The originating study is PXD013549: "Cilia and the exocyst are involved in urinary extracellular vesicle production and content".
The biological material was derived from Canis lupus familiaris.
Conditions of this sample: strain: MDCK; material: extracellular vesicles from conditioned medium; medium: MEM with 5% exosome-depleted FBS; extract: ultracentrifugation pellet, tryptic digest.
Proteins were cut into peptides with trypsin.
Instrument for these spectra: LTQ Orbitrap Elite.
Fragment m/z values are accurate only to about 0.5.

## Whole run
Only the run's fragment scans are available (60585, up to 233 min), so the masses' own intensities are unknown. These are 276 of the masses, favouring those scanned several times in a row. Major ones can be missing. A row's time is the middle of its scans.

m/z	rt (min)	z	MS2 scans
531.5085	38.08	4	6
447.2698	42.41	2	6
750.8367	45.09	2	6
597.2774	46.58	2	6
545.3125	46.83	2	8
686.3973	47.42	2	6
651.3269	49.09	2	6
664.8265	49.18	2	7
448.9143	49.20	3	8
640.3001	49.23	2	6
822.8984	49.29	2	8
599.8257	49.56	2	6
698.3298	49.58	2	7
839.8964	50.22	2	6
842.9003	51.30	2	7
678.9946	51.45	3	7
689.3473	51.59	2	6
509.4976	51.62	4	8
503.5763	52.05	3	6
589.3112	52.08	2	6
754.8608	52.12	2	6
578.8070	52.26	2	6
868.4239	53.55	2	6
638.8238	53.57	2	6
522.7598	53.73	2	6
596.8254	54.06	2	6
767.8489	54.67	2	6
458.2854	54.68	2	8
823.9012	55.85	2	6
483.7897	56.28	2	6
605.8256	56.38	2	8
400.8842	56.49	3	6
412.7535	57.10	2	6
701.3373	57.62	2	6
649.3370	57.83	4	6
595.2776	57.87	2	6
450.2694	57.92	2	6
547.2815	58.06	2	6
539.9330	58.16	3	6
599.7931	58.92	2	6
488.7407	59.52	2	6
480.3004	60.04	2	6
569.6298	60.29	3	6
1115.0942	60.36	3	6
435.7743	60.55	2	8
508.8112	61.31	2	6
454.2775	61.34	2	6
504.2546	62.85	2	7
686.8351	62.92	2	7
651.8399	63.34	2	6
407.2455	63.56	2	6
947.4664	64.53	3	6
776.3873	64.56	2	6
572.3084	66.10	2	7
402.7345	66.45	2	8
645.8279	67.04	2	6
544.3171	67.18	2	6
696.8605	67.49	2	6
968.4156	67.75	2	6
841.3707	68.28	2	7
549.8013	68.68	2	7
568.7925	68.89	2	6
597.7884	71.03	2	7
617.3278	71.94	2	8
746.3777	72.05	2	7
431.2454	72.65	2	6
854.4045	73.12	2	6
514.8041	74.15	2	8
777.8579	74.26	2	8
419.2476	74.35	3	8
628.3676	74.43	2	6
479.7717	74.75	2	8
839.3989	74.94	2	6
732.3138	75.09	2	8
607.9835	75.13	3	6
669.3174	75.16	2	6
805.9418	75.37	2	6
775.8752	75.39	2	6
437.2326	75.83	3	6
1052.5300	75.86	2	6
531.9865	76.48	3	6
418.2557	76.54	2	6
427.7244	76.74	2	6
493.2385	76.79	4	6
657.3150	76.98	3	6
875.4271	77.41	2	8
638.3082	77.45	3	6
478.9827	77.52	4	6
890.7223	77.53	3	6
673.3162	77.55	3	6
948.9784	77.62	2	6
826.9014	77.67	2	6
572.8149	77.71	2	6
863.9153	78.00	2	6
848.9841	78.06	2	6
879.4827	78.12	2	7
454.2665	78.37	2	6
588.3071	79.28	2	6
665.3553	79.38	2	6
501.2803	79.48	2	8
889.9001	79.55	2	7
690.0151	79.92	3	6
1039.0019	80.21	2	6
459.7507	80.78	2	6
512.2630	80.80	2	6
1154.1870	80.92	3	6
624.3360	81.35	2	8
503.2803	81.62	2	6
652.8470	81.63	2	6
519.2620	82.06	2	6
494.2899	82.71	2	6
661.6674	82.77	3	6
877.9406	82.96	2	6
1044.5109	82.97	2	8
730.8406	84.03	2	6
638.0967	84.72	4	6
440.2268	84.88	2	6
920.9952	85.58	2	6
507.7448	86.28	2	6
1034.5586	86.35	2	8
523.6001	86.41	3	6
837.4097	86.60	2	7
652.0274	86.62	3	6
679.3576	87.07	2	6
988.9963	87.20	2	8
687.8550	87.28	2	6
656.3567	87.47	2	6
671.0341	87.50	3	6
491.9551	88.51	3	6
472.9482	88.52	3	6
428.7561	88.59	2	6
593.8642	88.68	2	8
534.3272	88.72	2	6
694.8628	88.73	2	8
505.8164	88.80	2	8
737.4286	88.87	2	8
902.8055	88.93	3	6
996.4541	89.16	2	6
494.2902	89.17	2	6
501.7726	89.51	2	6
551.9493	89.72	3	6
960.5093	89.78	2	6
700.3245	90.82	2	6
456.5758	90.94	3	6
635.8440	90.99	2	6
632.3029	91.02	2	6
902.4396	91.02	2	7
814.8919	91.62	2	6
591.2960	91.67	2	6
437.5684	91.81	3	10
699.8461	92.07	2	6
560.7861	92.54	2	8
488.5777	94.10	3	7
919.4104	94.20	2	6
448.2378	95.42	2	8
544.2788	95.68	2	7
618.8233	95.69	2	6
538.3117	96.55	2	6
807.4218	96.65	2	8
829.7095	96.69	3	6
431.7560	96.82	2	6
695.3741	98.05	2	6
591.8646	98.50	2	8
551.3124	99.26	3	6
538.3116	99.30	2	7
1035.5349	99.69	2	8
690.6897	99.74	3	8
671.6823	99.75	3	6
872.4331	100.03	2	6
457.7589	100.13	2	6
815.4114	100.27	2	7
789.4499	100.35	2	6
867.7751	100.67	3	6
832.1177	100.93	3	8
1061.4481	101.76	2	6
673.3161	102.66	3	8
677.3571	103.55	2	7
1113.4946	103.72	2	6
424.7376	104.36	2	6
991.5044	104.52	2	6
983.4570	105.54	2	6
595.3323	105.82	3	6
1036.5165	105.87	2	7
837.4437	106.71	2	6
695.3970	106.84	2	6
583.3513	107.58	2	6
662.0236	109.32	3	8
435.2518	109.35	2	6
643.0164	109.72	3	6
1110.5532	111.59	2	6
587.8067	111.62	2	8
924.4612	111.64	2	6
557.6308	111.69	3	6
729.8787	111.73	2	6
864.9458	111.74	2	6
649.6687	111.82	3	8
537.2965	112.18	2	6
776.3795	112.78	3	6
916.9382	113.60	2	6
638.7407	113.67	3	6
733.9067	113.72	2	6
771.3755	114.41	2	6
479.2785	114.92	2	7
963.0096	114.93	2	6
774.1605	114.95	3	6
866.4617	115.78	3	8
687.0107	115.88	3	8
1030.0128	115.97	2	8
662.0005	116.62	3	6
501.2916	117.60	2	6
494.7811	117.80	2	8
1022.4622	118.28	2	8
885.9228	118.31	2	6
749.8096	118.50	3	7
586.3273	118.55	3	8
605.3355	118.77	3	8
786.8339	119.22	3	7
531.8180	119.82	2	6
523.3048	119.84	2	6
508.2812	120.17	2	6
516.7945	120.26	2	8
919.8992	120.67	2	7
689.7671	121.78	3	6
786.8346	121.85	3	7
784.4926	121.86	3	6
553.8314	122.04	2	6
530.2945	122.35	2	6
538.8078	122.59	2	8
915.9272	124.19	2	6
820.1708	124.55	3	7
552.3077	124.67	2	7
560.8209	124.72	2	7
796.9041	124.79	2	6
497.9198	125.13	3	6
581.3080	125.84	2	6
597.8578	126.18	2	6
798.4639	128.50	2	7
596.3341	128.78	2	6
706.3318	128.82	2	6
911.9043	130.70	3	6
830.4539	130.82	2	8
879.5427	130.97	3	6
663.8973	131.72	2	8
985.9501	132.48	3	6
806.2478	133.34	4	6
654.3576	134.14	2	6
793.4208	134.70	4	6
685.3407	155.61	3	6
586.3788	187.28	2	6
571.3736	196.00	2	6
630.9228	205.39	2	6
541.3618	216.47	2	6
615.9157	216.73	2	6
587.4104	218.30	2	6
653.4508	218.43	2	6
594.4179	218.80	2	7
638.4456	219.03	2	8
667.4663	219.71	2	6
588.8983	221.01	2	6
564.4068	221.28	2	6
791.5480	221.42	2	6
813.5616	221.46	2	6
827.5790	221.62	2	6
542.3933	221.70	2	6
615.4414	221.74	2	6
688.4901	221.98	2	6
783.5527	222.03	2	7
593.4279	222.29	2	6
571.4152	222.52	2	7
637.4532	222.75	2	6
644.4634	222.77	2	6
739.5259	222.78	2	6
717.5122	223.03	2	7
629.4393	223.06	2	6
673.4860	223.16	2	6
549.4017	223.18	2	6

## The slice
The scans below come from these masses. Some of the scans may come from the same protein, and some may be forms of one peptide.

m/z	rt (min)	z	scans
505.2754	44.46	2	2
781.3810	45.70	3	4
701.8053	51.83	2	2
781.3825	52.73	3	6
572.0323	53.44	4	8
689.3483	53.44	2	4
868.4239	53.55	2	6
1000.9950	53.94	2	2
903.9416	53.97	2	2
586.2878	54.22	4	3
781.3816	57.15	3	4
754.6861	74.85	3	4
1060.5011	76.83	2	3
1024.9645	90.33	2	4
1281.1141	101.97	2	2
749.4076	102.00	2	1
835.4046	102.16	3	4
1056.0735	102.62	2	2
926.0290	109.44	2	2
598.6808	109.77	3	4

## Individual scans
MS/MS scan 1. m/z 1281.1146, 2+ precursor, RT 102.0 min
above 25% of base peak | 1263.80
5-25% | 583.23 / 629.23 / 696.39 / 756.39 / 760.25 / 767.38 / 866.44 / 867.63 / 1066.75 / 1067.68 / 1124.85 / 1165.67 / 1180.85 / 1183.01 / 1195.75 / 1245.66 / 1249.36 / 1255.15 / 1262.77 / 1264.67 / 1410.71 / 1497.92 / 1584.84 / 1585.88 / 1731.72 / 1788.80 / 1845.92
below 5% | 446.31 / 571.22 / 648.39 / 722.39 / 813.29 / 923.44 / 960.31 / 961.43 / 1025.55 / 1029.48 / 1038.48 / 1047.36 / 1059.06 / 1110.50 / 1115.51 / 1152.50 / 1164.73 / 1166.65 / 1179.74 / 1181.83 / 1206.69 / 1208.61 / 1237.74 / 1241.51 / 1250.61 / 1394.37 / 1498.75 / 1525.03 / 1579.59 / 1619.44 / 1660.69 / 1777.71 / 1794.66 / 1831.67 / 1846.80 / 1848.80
Best candidate: no confident match

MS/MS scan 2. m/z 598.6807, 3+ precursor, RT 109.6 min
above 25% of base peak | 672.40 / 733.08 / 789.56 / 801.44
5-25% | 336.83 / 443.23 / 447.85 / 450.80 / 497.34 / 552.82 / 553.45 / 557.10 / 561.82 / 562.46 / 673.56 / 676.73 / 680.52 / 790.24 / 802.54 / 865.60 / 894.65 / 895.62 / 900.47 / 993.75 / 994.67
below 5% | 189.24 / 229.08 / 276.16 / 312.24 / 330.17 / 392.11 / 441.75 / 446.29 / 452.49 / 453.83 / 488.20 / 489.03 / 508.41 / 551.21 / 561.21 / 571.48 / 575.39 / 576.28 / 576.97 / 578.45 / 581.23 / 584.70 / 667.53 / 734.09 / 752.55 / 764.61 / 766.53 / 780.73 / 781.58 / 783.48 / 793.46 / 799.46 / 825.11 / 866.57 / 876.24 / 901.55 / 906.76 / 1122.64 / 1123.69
Best candidate: DTIIKPLLVEPEGLEK
Estimated confidence: secure
Close rivals: none found
Fragment assignments:
276.16,y2
446.29,y4
575.39,y5
672.40,y6
336.83,y6²⁺
801.44,y7
900.47,y8
450.80,y8²⁺
676.73,y12²⁺
733.08,y13²⁺
789.56,y14²⁺
330.17,b3
443.23,b4
571.48,b5
781.58,b7
894.65,b8
447.85,b8²⁺
993.75,b9
497.34,b9²⁺
1122.64,b10
561.82,b10²⁺
783.48,y7-H2O
312.24,b3-H2O
552.82,b10-H2O²⁺
673.56,y6 isotope
802.54,y7 isotope
895.62,b8 isotope
901.55,y8 isotope
994.67,b9 isotope

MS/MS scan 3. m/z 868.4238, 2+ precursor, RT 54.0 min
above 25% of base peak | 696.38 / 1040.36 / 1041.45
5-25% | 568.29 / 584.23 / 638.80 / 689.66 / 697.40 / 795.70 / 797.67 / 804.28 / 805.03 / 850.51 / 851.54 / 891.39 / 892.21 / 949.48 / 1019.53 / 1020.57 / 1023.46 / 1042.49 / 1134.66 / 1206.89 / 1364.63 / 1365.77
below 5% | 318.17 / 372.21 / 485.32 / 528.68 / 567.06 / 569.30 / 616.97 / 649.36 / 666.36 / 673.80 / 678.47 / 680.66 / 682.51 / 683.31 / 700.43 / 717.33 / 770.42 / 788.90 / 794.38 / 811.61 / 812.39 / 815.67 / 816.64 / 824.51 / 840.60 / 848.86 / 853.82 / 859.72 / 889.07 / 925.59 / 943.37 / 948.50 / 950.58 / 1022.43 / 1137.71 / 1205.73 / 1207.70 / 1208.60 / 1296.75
Best candidate: AATDTAADAHDPARPGAK
Estimated confidence: secure
Close rivals: none found
Fragment assignments:
372.21,y4
696.38,y7
948.50,y9
1019.53,y10
1134.66,y11
1205.73,y12
638.80,y13²⁺
689.66,y14²⁺
717.33,b8
1040.36,b11
1208.60,b13
1364.63,b14
795.70,b17²⁺
678.47,y7-H2O
794.38,y8-NH3
584.23,b7-H2O
770.42,b9-H2O
1022.43,b11-H2O
697.40,y7 isotope
1020.57,y10 isotope
1041.45,b11 isotope
1365.77,b14 isotope

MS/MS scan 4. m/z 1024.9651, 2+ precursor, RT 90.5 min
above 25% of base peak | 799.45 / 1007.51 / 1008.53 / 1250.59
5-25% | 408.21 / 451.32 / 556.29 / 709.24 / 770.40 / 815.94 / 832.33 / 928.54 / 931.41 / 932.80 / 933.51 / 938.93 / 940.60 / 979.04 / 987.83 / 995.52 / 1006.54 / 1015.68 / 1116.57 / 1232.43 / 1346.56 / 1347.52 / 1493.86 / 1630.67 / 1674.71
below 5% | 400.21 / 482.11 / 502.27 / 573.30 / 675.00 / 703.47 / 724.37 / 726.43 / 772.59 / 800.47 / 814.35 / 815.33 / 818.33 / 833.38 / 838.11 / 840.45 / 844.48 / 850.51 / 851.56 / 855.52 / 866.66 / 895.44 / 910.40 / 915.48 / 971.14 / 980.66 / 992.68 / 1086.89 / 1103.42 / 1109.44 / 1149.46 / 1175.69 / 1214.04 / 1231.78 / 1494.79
Best candidate: (+57.02)-DFVHFDDTSEPPTETVR
Estimated confidence: favoured
Close rivals: D(+57.02)FVHFDDTSEPPTETVR - outside chance
The doubt is over which residue is modified.
Fragment assignments (top candidate):
799.45,y7
928.54,y8
1116.57,y10
1231.78,y11
1346.56,y12
1493.86,y13
1630.67,y14
815.94,y14²⁺
938.93,y16²⁺
556.29,b4
703.47,b5
818.33,b6
933.51,b7
1250.59,b10
1674.71,b14
910.40,y8-H2O
915.48,b7-H2O
1103.42,b9-H2O
1232.43,b10-H2O
1006.54,a8
1494.79,y13 isotope

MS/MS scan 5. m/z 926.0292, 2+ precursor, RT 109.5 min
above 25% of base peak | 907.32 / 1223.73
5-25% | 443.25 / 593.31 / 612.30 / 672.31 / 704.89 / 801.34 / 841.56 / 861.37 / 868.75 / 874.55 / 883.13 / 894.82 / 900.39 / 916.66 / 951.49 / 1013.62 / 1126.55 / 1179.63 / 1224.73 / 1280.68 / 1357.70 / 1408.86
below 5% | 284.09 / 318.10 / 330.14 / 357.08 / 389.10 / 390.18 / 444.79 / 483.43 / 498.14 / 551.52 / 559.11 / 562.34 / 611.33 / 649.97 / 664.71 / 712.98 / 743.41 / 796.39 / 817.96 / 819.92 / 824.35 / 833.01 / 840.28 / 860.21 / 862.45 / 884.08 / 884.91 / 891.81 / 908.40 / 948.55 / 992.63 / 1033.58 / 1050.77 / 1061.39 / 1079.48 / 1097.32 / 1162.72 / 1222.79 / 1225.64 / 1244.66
Relative to scan 2, this peptide measures about 57.02 Da heavier. The peaks in common include that scan's b3, b4, y6, y7 and y8. Moved by the same mass, divided by the ion's charge: that scan's b8 to 951.49, b10 to 1179.63, y12²⁺ to 704.89, y14²⁺ to 817.96.
Best candidate: DTIIK(+57.02)PLLVEPEGLEK
Estimated confidence: probable
Close rivals: none found
Fragment assignments:
389.10,y3
672.31,y6
801.34,y7
900.39,y8
1013.62,y9
1126.55,y10
1223.73,y11
612.30,y11²⁺
1408.86,y12
704.89,y12²⁺
817.96,y14²⁺
330.14,b3
443.25,b4
951.49,b8
1179.63,b10
611.33,b5-NH3
1033.58,b9-NH3
1162.72,b10-NH3
1224.73,y11 isotope

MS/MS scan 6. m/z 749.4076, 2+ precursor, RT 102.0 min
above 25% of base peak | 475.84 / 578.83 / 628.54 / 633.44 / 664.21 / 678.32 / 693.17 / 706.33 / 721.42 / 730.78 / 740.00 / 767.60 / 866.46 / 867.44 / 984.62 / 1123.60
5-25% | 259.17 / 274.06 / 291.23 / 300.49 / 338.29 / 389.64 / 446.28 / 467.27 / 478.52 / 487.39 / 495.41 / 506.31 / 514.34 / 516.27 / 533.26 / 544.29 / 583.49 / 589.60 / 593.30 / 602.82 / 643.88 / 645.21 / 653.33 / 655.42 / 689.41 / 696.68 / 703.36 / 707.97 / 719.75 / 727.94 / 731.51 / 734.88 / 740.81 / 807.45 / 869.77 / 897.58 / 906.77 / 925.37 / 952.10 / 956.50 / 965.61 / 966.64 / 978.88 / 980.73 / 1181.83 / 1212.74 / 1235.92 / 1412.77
Best candidate: STQDTVVALHALSR
Estimated confidence: secure
Close rivals: none found
Fragment assignments:
446.28,y4
583.49,y5
696.68,y6
767.60,y7
866.46,y8
965.61,y9
1181.83,y11
655.42,y12²⁺
533.26,b5
731.51,b7
1123.60,b11
516.27,b5-NH3
897.58,b9-H2O
740.00,precursor-H2O²⁺
867.44,y8 isotope
966.64,y9 isotope

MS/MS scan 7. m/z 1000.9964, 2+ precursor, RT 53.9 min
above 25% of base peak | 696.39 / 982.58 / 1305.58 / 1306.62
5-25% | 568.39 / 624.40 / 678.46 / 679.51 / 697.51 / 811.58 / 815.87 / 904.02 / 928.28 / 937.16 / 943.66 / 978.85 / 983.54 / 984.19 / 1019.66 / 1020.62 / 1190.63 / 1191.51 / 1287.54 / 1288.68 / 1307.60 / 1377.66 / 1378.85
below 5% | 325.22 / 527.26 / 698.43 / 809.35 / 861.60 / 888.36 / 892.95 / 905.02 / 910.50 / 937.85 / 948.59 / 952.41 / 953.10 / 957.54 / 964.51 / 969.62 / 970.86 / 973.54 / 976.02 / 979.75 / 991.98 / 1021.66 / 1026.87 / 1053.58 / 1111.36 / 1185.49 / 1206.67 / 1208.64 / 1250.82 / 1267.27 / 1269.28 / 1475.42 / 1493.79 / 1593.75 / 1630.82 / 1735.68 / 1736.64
Compared with scan 3, this peptide measures about 265.15 Da heavier. The peaks in common include that scan's y7, y9 and y10. Moved by the same mass: that scan's b8 to 982.58 (b11 here), b11 to 1305.58 (b14 here).
Best candidate: PPAAATDTAADAHDPARPGAK
Estimated confidence: secure
Close rivals: none found
Fragment assignments:
696.39,y7
811.58,y8
948.59,y9
1019.66,y10
1377.66,y14
1593.75,y16
904.02,y19²⁺
624.40,b7
982.58,b11
1053.58,b12
1190.63,b13
1305.58,b14
678.46,y7-H2O
943.66,y20-H2O²⁺
964.51,b11-H2O
1287.54,b14-H2O
983.54,b11 isotope
1020.62,y10 isotope
1191.51,b13 isotope
1306.62,b14 isotope
1378.85,y14 isotope

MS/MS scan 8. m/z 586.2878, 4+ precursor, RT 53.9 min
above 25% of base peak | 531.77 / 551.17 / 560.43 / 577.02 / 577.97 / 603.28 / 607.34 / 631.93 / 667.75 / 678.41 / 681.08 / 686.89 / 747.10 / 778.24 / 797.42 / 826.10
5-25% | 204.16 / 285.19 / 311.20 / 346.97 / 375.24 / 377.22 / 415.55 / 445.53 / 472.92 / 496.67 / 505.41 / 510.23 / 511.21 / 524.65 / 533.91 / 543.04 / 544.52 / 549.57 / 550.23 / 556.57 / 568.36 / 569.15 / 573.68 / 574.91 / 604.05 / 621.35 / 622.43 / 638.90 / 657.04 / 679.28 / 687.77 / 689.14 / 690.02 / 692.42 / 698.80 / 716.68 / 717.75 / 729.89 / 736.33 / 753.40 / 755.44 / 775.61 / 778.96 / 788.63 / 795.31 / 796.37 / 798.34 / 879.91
Best candidate: unassigned

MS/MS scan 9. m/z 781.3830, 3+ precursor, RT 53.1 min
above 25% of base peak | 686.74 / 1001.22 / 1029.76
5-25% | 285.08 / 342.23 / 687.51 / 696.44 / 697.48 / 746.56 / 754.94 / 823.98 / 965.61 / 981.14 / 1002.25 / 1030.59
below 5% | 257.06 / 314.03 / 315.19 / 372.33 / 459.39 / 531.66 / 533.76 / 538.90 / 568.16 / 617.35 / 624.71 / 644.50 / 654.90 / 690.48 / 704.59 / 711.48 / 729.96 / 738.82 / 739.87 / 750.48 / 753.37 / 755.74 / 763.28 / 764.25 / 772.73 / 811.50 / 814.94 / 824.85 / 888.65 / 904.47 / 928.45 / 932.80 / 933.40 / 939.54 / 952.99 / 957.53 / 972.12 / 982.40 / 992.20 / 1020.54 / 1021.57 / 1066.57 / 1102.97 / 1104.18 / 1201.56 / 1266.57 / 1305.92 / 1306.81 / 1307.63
Best candidate: HFPPAAATD(+57.02)TAADAHDPARPGAK
Estimated confidence: uncertain
Close rivals: HFPPAAATDTAADAH(+57.02)DPARPGAK - outside chance
The doubt is over which residue is modified.
Fragment assignments (top candidate):
696.44,y7
981.14,y20²⁺
1029.76,y21²⁺
686.74,y21³⁺
1102.97,y22²⁺
285.08,b2
965.61,b9
823.98,b16²⁺
972.12,y20-H2O²⁺
1020.54,y21-H2O²⁺
697.48,y7 isotope

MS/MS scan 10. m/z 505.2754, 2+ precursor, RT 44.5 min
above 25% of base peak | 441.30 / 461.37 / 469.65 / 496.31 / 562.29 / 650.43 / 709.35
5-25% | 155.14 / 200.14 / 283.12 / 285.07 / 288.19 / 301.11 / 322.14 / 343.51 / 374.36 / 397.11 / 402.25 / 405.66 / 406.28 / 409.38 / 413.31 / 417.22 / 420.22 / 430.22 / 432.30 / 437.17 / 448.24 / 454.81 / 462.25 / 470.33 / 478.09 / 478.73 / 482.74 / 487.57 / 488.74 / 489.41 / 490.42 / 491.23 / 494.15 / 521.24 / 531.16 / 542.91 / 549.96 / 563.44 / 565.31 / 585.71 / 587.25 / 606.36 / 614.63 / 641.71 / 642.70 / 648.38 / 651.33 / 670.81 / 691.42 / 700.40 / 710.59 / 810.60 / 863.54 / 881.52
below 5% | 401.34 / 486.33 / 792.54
Best candidate: GAATFTSARK
Estimated confidence: secure
Close rivals: none found
Fragment assignments:
374.36,y3
461.37,y4
562.29,y5
709.35,y6
810.60,y7
881.52,y8
441.30,y8²⁺
200.14,b3
301.11,b4
448.24,b5
863.54,b9
691.42,y6-H2O
792.54,y7-H2O
283.12,b4-H2O
430.22,b5-H2O
432.30,b9²⁺ or y8-H2O²⁺
496.31,precursor-H2O²⁺
462.25,y4 isotope
563.44,y5 isotope

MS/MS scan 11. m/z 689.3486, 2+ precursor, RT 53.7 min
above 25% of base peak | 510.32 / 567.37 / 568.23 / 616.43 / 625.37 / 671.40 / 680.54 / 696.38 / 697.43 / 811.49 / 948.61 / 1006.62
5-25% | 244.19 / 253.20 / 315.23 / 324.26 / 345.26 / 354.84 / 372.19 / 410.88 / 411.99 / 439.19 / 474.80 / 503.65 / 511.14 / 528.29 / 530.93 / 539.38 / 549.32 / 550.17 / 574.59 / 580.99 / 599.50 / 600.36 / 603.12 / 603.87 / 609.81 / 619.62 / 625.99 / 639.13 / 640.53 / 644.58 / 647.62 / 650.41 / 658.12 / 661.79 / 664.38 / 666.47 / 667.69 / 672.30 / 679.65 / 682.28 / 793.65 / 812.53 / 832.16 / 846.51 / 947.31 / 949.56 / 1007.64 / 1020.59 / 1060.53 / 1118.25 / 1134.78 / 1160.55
Compared with scan 3, this peptide measures about 358.15 Da lighter. Recurring here: that scan's y4, y7, y9, y11 and y13²⁺. Shifted by that mass, divided by the ion's charge: scan 3's b11 to 682.28 (b7 here), b14 to 1006.62 (b10 here), b17²⁺ to 616.43 (b13²⁺ here).
Best candidate: TAADAHDPARPGAK
Estimated confidence: secure
Close rivals: none found
Fragment assignments:
372.19,y4
528.29,y5
599.50,y6
696.38,y7
811.49,y8
948.61,y9
474.80,y9²⁺
1134.78,y11
568.23,y11²⁺
639.13,y13²⁺
244.19,b3
567.37,b6
682.28,b7
1006.62,b10
1160.55,b12
580.99,b12²⁺
616.43,b13²⁺
793.65,y8-H2O
549.32,b6-H2O
664.38,b7-H2O
539.38,a6
510.32,y10²⁺ or y5-H2O
680.54,precursor-H2O²⁺
697.43,y7 isotope
812.53,y8 isotope
949.56,y9 isotope
1007.64,b10 isotope

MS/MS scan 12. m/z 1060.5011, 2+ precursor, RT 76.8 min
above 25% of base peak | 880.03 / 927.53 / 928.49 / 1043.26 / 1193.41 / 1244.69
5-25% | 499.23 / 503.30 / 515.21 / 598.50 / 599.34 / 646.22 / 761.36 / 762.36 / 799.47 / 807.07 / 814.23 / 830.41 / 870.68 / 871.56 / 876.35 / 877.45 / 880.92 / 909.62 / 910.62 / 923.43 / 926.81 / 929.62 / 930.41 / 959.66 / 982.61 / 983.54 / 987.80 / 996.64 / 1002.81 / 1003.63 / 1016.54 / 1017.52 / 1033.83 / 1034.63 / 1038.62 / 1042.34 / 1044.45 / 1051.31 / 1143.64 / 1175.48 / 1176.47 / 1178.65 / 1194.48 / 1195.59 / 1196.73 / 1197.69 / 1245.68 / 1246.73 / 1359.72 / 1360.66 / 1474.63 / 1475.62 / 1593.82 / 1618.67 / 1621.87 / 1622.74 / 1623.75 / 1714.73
Best candidate: DFVHFDDTSEPPTETVRK
Estimated confidence: secure
Close rivals: none found
Fragment assignments:
503.30,y4
830.41,y7
927.53,y8
1143.64,y10
1244.69,y11
1359.72,y12
1474.63,y13
1621.87,y14
880.03,y15²⁺
499.23,b4
646.22,b5
761.36,b6
876.35,b7
1193.41,b10
1038.62,y9-H2O
1175.48,b10-H2O
1051.31,precursor-H2O²⁺
877.45,b7 isotope
928.49,y8 isotope
1176.47,b10-H2O isotope
1194.48,b10 isotope
1245.68,y11 isotope
1475.62,y13 isotope
1622.74,y14 isotope

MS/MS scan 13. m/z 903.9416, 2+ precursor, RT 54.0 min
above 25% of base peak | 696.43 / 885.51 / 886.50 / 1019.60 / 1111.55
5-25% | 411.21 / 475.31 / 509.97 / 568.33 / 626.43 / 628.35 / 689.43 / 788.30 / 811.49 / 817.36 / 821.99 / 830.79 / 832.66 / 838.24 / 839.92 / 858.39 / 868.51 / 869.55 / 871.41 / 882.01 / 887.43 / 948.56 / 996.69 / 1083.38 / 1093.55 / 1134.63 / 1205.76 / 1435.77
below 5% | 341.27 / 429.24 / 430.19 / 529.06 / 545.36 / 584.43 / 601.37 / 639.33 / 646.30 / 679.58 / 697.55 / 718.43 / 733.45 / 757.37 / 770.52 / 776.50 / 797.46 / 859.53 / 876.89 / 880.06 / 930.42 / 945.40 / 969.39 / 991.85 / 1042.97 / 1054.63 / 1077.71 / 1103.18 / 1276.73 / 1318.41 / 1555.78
Compared with scan 3, the neutral mass is about 71.04 Da heavier. Recurring here: that scan's y7, y9, y10, y11, y12 and y14²⁺. Moved by the same mass: that scan's b8 to 788.30 (b9 here), b11 to 1111.55 (b12 here), b14 to 1435.77 (b15 here).
Best candidate: AAATDTAADAHDPARPGAK
Estimated confidence: secure
Close rivals: none found
Fragment assignments:
696.43,y7
811.49,y8
948.56,y9
1019.60,y10
1134.63,y11
1205.76,y12
1276.73,y13
689.43,y14²⁺
797.46,y16²⁺
868.51,y18²⁺
430.19,b5
788.30,b9
1111.55,b12
1435.77,b15
584.43,b7-H2O
770.52,b9-H2O
1093.55,b12-H2O
697.55,y7 isotope

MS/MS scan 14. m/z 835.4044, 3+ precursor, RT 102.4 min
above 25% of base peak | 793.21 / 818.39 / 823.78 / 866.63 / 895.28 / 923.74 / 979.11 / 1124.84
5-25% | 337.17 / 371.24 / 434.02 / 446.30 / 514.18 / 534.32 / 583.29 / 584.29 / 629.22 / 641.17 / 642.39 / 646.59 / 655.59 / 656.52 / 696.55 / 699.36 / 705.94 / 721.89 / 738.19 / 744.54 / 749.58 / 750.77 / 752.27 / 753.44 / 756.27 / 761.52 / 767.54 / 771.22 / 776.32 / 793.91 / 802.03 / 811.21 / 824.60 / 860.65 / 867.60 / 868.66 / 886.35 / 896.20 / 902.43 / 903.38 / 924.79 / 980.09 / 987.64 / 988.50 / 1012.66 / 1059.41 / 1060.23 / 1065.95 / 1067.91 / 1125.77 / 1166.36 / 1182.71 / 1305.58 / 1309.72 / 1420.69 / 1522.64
Compared with scan 6, the neutral mass is about 1006.39 Da heavier. Recurring here: that scan's y4, y5, y6, y7, y8 and y12²⁺.
Best candidate: QQNC(+57.02)QGGFSSTQDTVVALHALSR
Estimated confidence: secure
Close rivals: none found
Fragment assignments:
446.30,y4
583.29,y5
696.55,y6
767.54,y7
866.63,y8
434.02,y8²⁺
1309.72,y12
655.59,y12²⁺
705.94,y13²⁺
793.21,y15²⁺
895.28,y17²⁺
923.74,y18²⁺
987.64,y19²⁺
1067.91,y20²⁺
1124.84,y21²⁺
371.24,b3
1065.95,b20²⁺
646.59,y12-H2O²⁺
514.18,b4-NH3
699.36,b6-NH3
756.27,b7-NH3
902.43,b8-H2O
903.38,b8-NH3
1305.58,b12-H2O
1420.69,b13-H2O
1522.64,b14-NH3
761.52,b14-H2O²⁺
860.65,b16-H2O²⁺
749.58,y14²⁺ or y7-H2O
584.29,y5 isotope
867.60,y8 isotope

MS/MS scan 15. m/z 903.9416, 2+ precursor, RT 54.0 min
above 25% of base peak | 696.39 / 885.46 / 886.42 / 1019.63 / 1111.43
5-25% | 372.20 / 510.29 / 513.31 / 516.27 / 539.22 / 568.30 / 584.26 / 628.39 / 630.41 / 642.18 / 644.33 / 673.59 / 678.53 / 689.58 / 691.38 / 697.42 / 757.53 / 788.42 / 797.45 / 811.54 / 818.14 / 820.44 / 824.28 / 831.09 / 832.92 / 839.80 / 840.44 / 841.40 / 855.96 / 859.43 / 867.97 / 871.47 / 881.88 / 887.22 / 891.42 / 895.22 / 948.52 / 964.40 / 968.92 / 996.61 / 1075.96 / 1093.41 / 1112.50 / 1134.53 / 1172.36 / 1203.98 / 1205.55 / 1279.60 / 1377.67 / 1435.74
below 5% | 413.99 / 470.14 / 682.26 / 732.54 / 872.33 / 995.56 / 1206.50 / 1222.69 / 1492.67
Same precursor as scan 13 and at about the same time. The peaks in common include scan 13's y7, y8, y9, y10, y11, y12, y14²⁺ and y16²⁺.
Best candidate: AAATDTAADAHDPARPGAK
Estimated confidence: secure
Close rivals: none found
Fragment assignments:
372.20,y4
696.39,y7
811.54,y8
948.52,y9
1019.63,y10
1134.53,y11
1205.55,y12
1377.67,y14
689.58,y14²⁺
1492.67,y15
797.45,y16²⁺
832.92,y17²⁺
788.42,b9
859.43,b10
996.61,b11
1111.43,b12
1279.60,b14
1435.74,b15
831.09,b18²⁺
678.53,y7-H2O
513.31,b6-H2O
584.26,b7-H2O
1093.41,b12-H2O
895.22,precursor-H2O²⁺
697.42,y7 isotope
1112.50,b12 isotope
1206.50,y12 isotope

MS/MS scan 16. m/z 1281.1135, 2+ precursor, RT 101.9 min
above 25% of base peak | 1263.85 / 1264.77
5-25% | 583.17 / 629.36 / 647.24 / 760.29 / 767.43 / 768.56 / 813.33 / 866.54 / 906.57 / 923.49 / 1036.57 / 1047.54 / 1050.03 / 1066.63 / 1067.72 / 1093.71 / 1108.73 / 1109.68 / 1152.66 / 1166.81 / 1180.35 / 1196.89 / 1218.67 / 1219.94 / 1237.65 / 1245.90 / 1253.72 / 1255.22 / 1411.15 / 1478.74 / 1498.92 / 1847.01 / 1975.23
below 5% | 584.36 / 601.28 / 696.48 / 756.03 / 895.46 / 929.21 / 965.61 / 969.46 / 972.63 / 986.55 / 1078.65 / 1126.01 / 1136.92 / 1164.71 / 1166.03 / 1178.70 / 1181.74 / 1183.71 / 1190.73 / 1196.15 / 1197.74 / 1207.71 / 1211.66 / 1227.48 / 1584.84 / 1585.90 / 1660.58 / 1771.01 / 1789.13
Best candidate: no reliable match

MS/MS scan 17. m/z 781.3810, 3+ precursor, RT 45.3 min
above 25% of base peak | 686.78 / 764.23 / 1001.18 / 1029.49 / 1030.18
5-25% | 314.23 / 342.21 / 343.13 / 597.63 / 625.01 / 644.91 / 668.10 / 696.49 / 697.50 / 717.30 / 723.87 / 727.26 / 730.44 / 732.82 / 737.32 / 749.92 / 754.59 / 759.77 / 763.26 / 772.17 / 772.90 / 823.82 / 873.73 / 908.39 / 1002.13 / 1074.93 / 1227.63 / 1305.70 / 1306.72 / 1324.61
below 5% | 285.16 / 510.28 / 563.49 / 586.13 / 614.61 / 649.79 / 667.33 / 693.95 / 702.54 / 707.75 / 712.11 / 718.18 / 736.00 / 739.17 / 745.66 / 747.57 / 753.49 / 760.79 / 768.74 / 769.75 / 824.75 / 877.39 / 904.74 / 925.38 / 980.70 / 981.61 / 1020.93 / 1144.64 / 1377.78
Best candidate: HFPPAAATDTAAD(+57.02)AHDPARPGAK
Estimated confidence: outside chance
Close rivals: HFPPAAATDTAADAH(+57.02)DPARPGAK - outside chance
The doubt is over which residue is modified.
Fragment assignments (top candidate):
696.49,y7
667.33,y13²⁺
1029.49,y21²⁺
686.78,y21³⁺
285.16,b2
908.39,b9
823.82,b16²⁺
732.82,b22³⁺
1305.70,b13-H2O
697.50,y7 isotope
1306.72,b13-H2O isotope

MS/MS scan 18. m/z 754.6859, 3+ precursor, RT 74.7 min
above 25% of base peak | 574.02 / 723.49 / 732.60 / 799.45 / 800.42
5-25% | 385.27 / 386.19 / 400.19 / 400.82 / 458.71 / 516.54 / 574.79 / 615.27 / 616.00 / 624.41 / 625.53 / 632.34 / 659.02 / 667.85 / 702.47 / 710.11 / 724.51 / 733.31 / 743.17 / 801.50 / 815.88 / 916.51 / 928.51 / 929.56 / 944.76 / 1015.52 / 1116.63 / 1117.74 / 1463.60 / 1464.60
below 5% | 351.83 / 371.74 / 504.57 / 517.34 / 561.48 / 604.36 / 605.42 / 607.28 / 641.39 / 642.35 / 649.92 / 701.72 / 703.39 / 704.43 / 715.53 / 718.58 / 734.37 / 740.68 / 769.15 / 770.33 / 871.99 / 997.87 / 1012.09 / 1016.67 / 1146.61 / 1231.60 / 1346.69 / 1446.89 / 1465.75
Best candidate: NRDFVHFDDTSEPPTETVR
Estimated confidence: secure
Close rivals: none found
Fragment assignments:
605.42,y5
702.47,y6
351.83,y6²⁺
799.45,y7
400.19,y7²⁺
928.51,y8
1015.52,y9
1116.63,y10
1231.60,y11
1346.69,y12
815.88,y14²⁺
632.34,b5
385.27,b6²⁺
916.51,b7
458.71,b7²⁺
516.54,b8²⁺
1146.61,b9
574.02,b9²⁺
624.41,b10²⁺
667.85,b11²⁺
1463.60,b12
732.60,b12²⁺
723.49,b12-H2O²⁺
604.36,a5
615.27,b5-NH3 or b10-H2O²⁺
703.39,y6 isotope
800.42,y7 isotope
929.56,y8 isotope
1016.67,y9 isotope
1117.74,y10 isotope
1464.60,b12 isotope

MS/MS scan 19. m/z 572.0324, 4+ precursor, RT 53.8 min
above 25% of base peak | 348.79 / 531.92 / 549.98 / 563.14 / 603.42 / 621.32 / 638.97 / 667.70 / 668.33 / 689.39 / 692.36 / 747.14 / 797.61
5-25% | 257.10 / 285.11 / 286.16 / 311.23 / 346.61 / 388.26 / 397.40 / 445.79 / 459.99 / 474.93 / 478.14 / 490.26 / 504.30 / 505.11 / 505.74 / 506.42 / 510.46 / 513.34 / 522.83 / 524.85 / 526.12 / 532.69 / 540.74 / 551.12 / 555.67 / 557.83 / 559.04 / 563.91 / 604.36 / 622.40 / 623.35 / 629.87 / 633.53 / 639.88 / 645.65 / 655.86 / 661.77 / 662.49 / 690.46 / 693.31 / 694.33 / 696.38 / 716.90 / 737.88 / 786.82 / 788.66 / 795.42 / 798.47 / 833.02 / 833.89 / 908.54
Relative to scan 13, the neutral mass is about 478.23 Da heavier. Shared peaks include that scan's y7, y14²⁺ and y16²⁺. Moved by the same mass: that scan's b5 to 908.54 (b9 here).
Best candidate: HFPPAAATDTAADAHDPARPGAK
Estimated confidence: secure
Close rivals: none found
Fragment assignments:
696.38,y7
348.79,y7²⁺
474.93,y9²⁺
603.42,y12²⁺
638.97,y13²⁺
689.39,y14²⁺
747.14,y15²⁺
797.61,y16²⁺
833.02,y17²⁺
667.70,y21³⁺
716.90,y22³⁺
285.11,b2
621.32,b6
311.23,b6²⁺
692.36,b7
346.61,b7²⁺
397.40,b8²⁺
908.54,b9
540.74,b11²⁺
795.42,b16²⁺
563.14,b17³⁺
510.46,y10²⁺ or y5-H2O
531.92,y16³⁺ or b11-H2O²⁺
737.88,b15²⁺ or y15-H2O²⁺
622.40,b6 isotope
693.31,b7 isotope

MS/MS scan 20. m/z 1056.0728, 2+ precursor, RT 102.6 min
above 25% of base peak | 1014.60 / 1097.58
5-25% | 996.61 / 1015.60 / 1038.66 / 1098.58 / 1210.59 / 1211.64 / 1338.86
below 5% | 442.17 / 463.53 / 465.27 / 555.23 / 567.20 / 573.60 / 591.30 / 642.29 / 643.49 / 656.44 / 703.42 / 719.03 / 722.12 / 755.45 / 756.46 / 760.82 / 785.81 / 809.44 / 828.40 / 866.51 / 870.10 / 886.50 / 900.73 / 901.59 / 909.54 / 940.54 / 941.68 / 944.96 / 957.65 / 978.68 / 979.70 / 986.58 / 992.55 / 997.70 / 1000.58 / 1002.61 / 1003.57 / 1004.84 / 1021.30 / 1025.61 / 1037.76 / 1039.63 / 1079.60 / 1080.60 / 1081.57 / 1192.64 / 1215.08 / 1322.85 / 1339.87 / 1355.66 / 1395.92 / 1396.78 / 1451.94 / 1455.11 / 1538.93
Best candidate: (+57.02)-VSESLSLKLPPNVVEESAR
Estimated confidence: uncertain
Close rivals: VSE(+57.02)SLSLKLPPNVVEESAR - outside chance
The doubt is over which residue is modified.
Fragment assignments (top candidate):
1000.58,y9
1097.58,y10
1210.59,y11
1338.86,y12
1451.94,y13
1538.93,y14
901.59,b8
1014.60,b9
1079.60,y10-H2O
442.17,b4-H2O
555.23,b5-H2O
642.29,b6-H2O
996.61,b9-H2O
986.58,a9
1015.60,b9 isotope
1098.58,y10 isotope
1211.64,y11 isotope
1339.87,y12 isotope

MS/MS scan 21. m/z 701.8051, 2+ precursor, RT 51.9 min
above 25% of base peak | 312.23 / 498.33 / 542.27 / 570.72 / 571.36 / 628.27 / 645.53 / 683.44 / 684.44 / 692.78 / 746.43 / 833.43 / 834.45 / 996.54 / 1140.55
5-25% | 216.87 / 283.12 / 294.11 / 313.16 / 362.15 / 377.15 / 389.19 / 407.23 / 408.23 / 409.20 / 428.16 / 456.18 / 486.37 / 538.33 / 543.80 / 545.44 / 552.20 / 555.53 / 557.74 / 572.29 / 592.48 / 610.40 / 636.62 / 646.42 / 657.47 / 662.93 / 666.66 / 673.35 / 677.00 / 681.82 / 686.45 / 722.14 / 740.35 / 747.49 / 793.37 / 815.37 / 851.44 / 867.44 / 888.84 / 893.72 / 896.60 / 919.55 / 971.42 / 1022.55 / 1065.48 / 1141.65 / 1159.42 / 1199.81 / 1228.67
Best candidate: FDGSYSTFGEHR
Estimated confidence: secure
Close rivals: none found
Fragment assignments:
312.23,y2
498.33,y4
645.53,y5
746.43,y6
833.43,y7
996.54,y8
1140.55,y10
570.72,y10²⁺
628.27,y11²⁺
407.23,b4
657.47,b6
1228.67,b11
389.19,b4-H2O
552.20,b5-H2O
740.35,b7-H2O
542.27,y9²⁺ or a5
692.78,precursor-H2O²⁺
646.42,y5 isotope
747.49,y6 isotope
834.45,y7 isotope
1141.65,y10 isotope

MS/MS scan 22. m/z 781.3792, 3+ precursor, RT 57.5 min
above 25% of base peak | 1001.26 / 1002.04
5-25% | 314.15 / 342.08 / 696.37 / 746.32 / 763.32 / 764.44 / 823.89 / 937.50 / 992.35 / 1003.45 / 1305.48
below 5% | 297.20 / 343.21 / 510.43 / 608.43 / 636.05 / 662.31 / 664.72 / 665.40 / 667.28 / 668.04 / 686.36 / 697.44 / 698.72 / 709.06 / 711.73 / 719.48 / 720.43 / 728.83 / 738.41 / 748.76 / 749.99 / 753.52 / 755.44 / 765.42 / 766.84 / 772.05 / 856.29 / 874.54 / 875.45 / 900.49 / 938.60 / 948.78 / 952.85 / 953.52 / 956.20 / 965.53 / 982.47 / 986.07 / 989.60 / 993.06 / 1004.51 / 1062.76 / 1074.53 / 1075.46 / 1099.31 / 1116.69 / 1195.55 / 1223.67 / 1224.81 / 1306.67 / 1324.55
Best candidate: H(+57.02)FPPAAATDTAADAHDPARPGAK
Estimated confidence: outside chance
Close rivals: (+57.02)-HFPPAAATDTAADAHDPARPGAK - outside chance
The doubt is over which residue is modified.
Fragment assignments (top candidate):
696.37,y7
1001.26,y21²⁺
1074.53,y22²⁺
342.08,b2
314.15,a2
992.35,y21-H2O²⁺ or y21-NH3²⁺
697.44,y7 isotope

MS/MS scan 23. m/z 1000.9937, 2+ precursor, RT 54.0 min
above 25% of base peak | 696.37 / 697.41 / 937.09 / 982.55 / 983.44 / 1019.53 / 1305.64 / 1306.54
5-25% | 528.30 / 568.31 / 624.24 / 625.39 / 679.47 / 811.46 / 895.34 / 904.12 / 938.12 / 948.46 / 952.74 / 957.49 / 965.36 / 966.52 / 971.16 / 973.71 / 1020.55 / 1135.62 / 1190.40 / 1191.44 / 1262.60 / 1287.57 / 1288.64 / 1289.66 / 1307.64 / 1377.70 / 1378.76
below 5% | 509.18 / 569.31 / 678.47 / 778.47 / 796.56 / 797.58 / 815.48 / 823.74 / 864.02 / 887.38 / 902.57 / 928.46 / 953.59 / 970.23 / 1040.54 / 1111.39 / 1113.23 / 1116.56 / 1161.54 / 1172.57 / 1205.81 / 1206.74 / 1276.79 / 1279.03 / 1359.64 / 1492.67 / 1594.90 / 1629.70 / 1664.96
Same precursor as scan 7 and at about the same time. Recurring here: that scan's b11, b14, y7, y8, y9, y10, y14 and y19²⁺.
Best candidate: PPAAATDTAADAHDPARPGAK
Estimated confidence: secure
Close rivals: none found
Fragment assignments:
528.30,y5
696.37,y7
811.46,y8
948.46,y9
1019.53,y10
1276.79,y13
1377.70,y14
1492.67,y15
904.12,y19²⁺
952.74,y20²⁺
509.18,b6
624.24,b7
982.55,b11
1305.64,b14
1629.70,b17
678.47,y7-H2O
679.47,y7-NH3
1116.56,y11-H2O
1359.64,y14-H2O
778.47,b9-H2O
1172.57,b13-H2O
1287.57,b14-H2O
697.41,y7 isotope
983.44,b11 isotope
1020.55,y10 isotope
1288.64,b14-H2O isotope
1306.54,b14 isotope
1378.76,y14 isotope

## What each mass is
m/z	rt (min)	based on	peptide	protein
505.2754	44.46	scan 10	GAATFTSARK	A2M of Bos taurus, a contaminant
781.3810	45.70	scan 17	HFPPAAATDTAAD(+57.02)AHDPARPGAK (only a guess)	A2M of Bos taurus, a contaminant, if the peptide is right
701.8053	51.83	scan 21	FDGSYSTFGEHR	A2M of Bos taurus, a contaminant
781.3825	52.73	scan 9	HFPPAAATD(+57.02)TAADAHDPARPGAK (only a guess)	A2M of Bos taurus, a contaminant, if the peptide is right
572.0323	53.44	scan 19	HFPPAAATDTAADAHDPARPGAK	A2M of Bos taurus, a contaminant
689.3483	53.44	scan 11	TAADAHDPARPGAK	A2M of Bos taurus, a contaminant
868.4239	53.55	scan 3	AATDTAADAHDPARPGAK	A2M of Bos taurus, a contaminant
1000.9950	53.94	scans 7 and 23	PPAAATDTAADAHDPARPGAK	A2M of Bos taurus, a contaminant
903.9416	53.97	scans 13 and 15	AAATDTAADAHDPARPGAK	A2M of Bos taurus, a contaminant
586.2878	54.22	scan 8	not assigned	-
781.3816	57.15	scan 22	H(+57.02)FPPAAATDTAADAHDPARPGAK (only a guess)	A2M of Bos taurus, a contaminant, if the peptide is right
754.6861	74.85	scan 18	NRDFVHFDDTSEPPTETVR	A2M of Bos taurus, a contaminant
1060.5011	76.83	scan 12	DFVHFDDTSEPPTETVRK	A2M of Bos taurus, a contaminant
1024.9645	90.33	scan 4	(+57.02)-DFVHFDDTSEPPTETVR (site uncertain)	A2M of Bos taurus, a contaminant
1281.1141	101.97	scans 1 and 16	not assigned	-
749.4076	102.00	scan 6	STQDTVVALHALSR	A2M of Bos taurus, a contaminant
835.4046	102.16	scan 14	QQNC(+57.02)QGGFSSTQDTVVALHALSR	A2M of Bos taurus, a contaminant
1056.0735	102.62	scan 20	(+57.02)-VSESLSLKLPPNVVEESAR (uncertain)	A2M of Bos taurus, a contaminant, if the peptide is right
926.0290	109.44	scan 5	DTIIK(+57.02)PLLVEPEGLEK	A2M of Bos taurus, a contaminant
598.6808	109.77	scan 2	DTIIKPLLVEPEGLEK	A2M of Bos taurus, a contaminant

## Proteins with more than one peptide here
- Scans 2, 3, 4, 5, 6, 7, 10, 11, 12, 13, 14, 15, 18, 19, 21 and 23: 13 peptides of Alpha-2-macroglobulin (A2M, Q7SIH1, Bos taurus), a common contaminant. These scans cover residues 716-735, 898-913, 941-963, 1058-1069, 1278-1300 and 1302-1311 of its 1510 residues. Scans 9, 17, 20 and 22 may belong here too.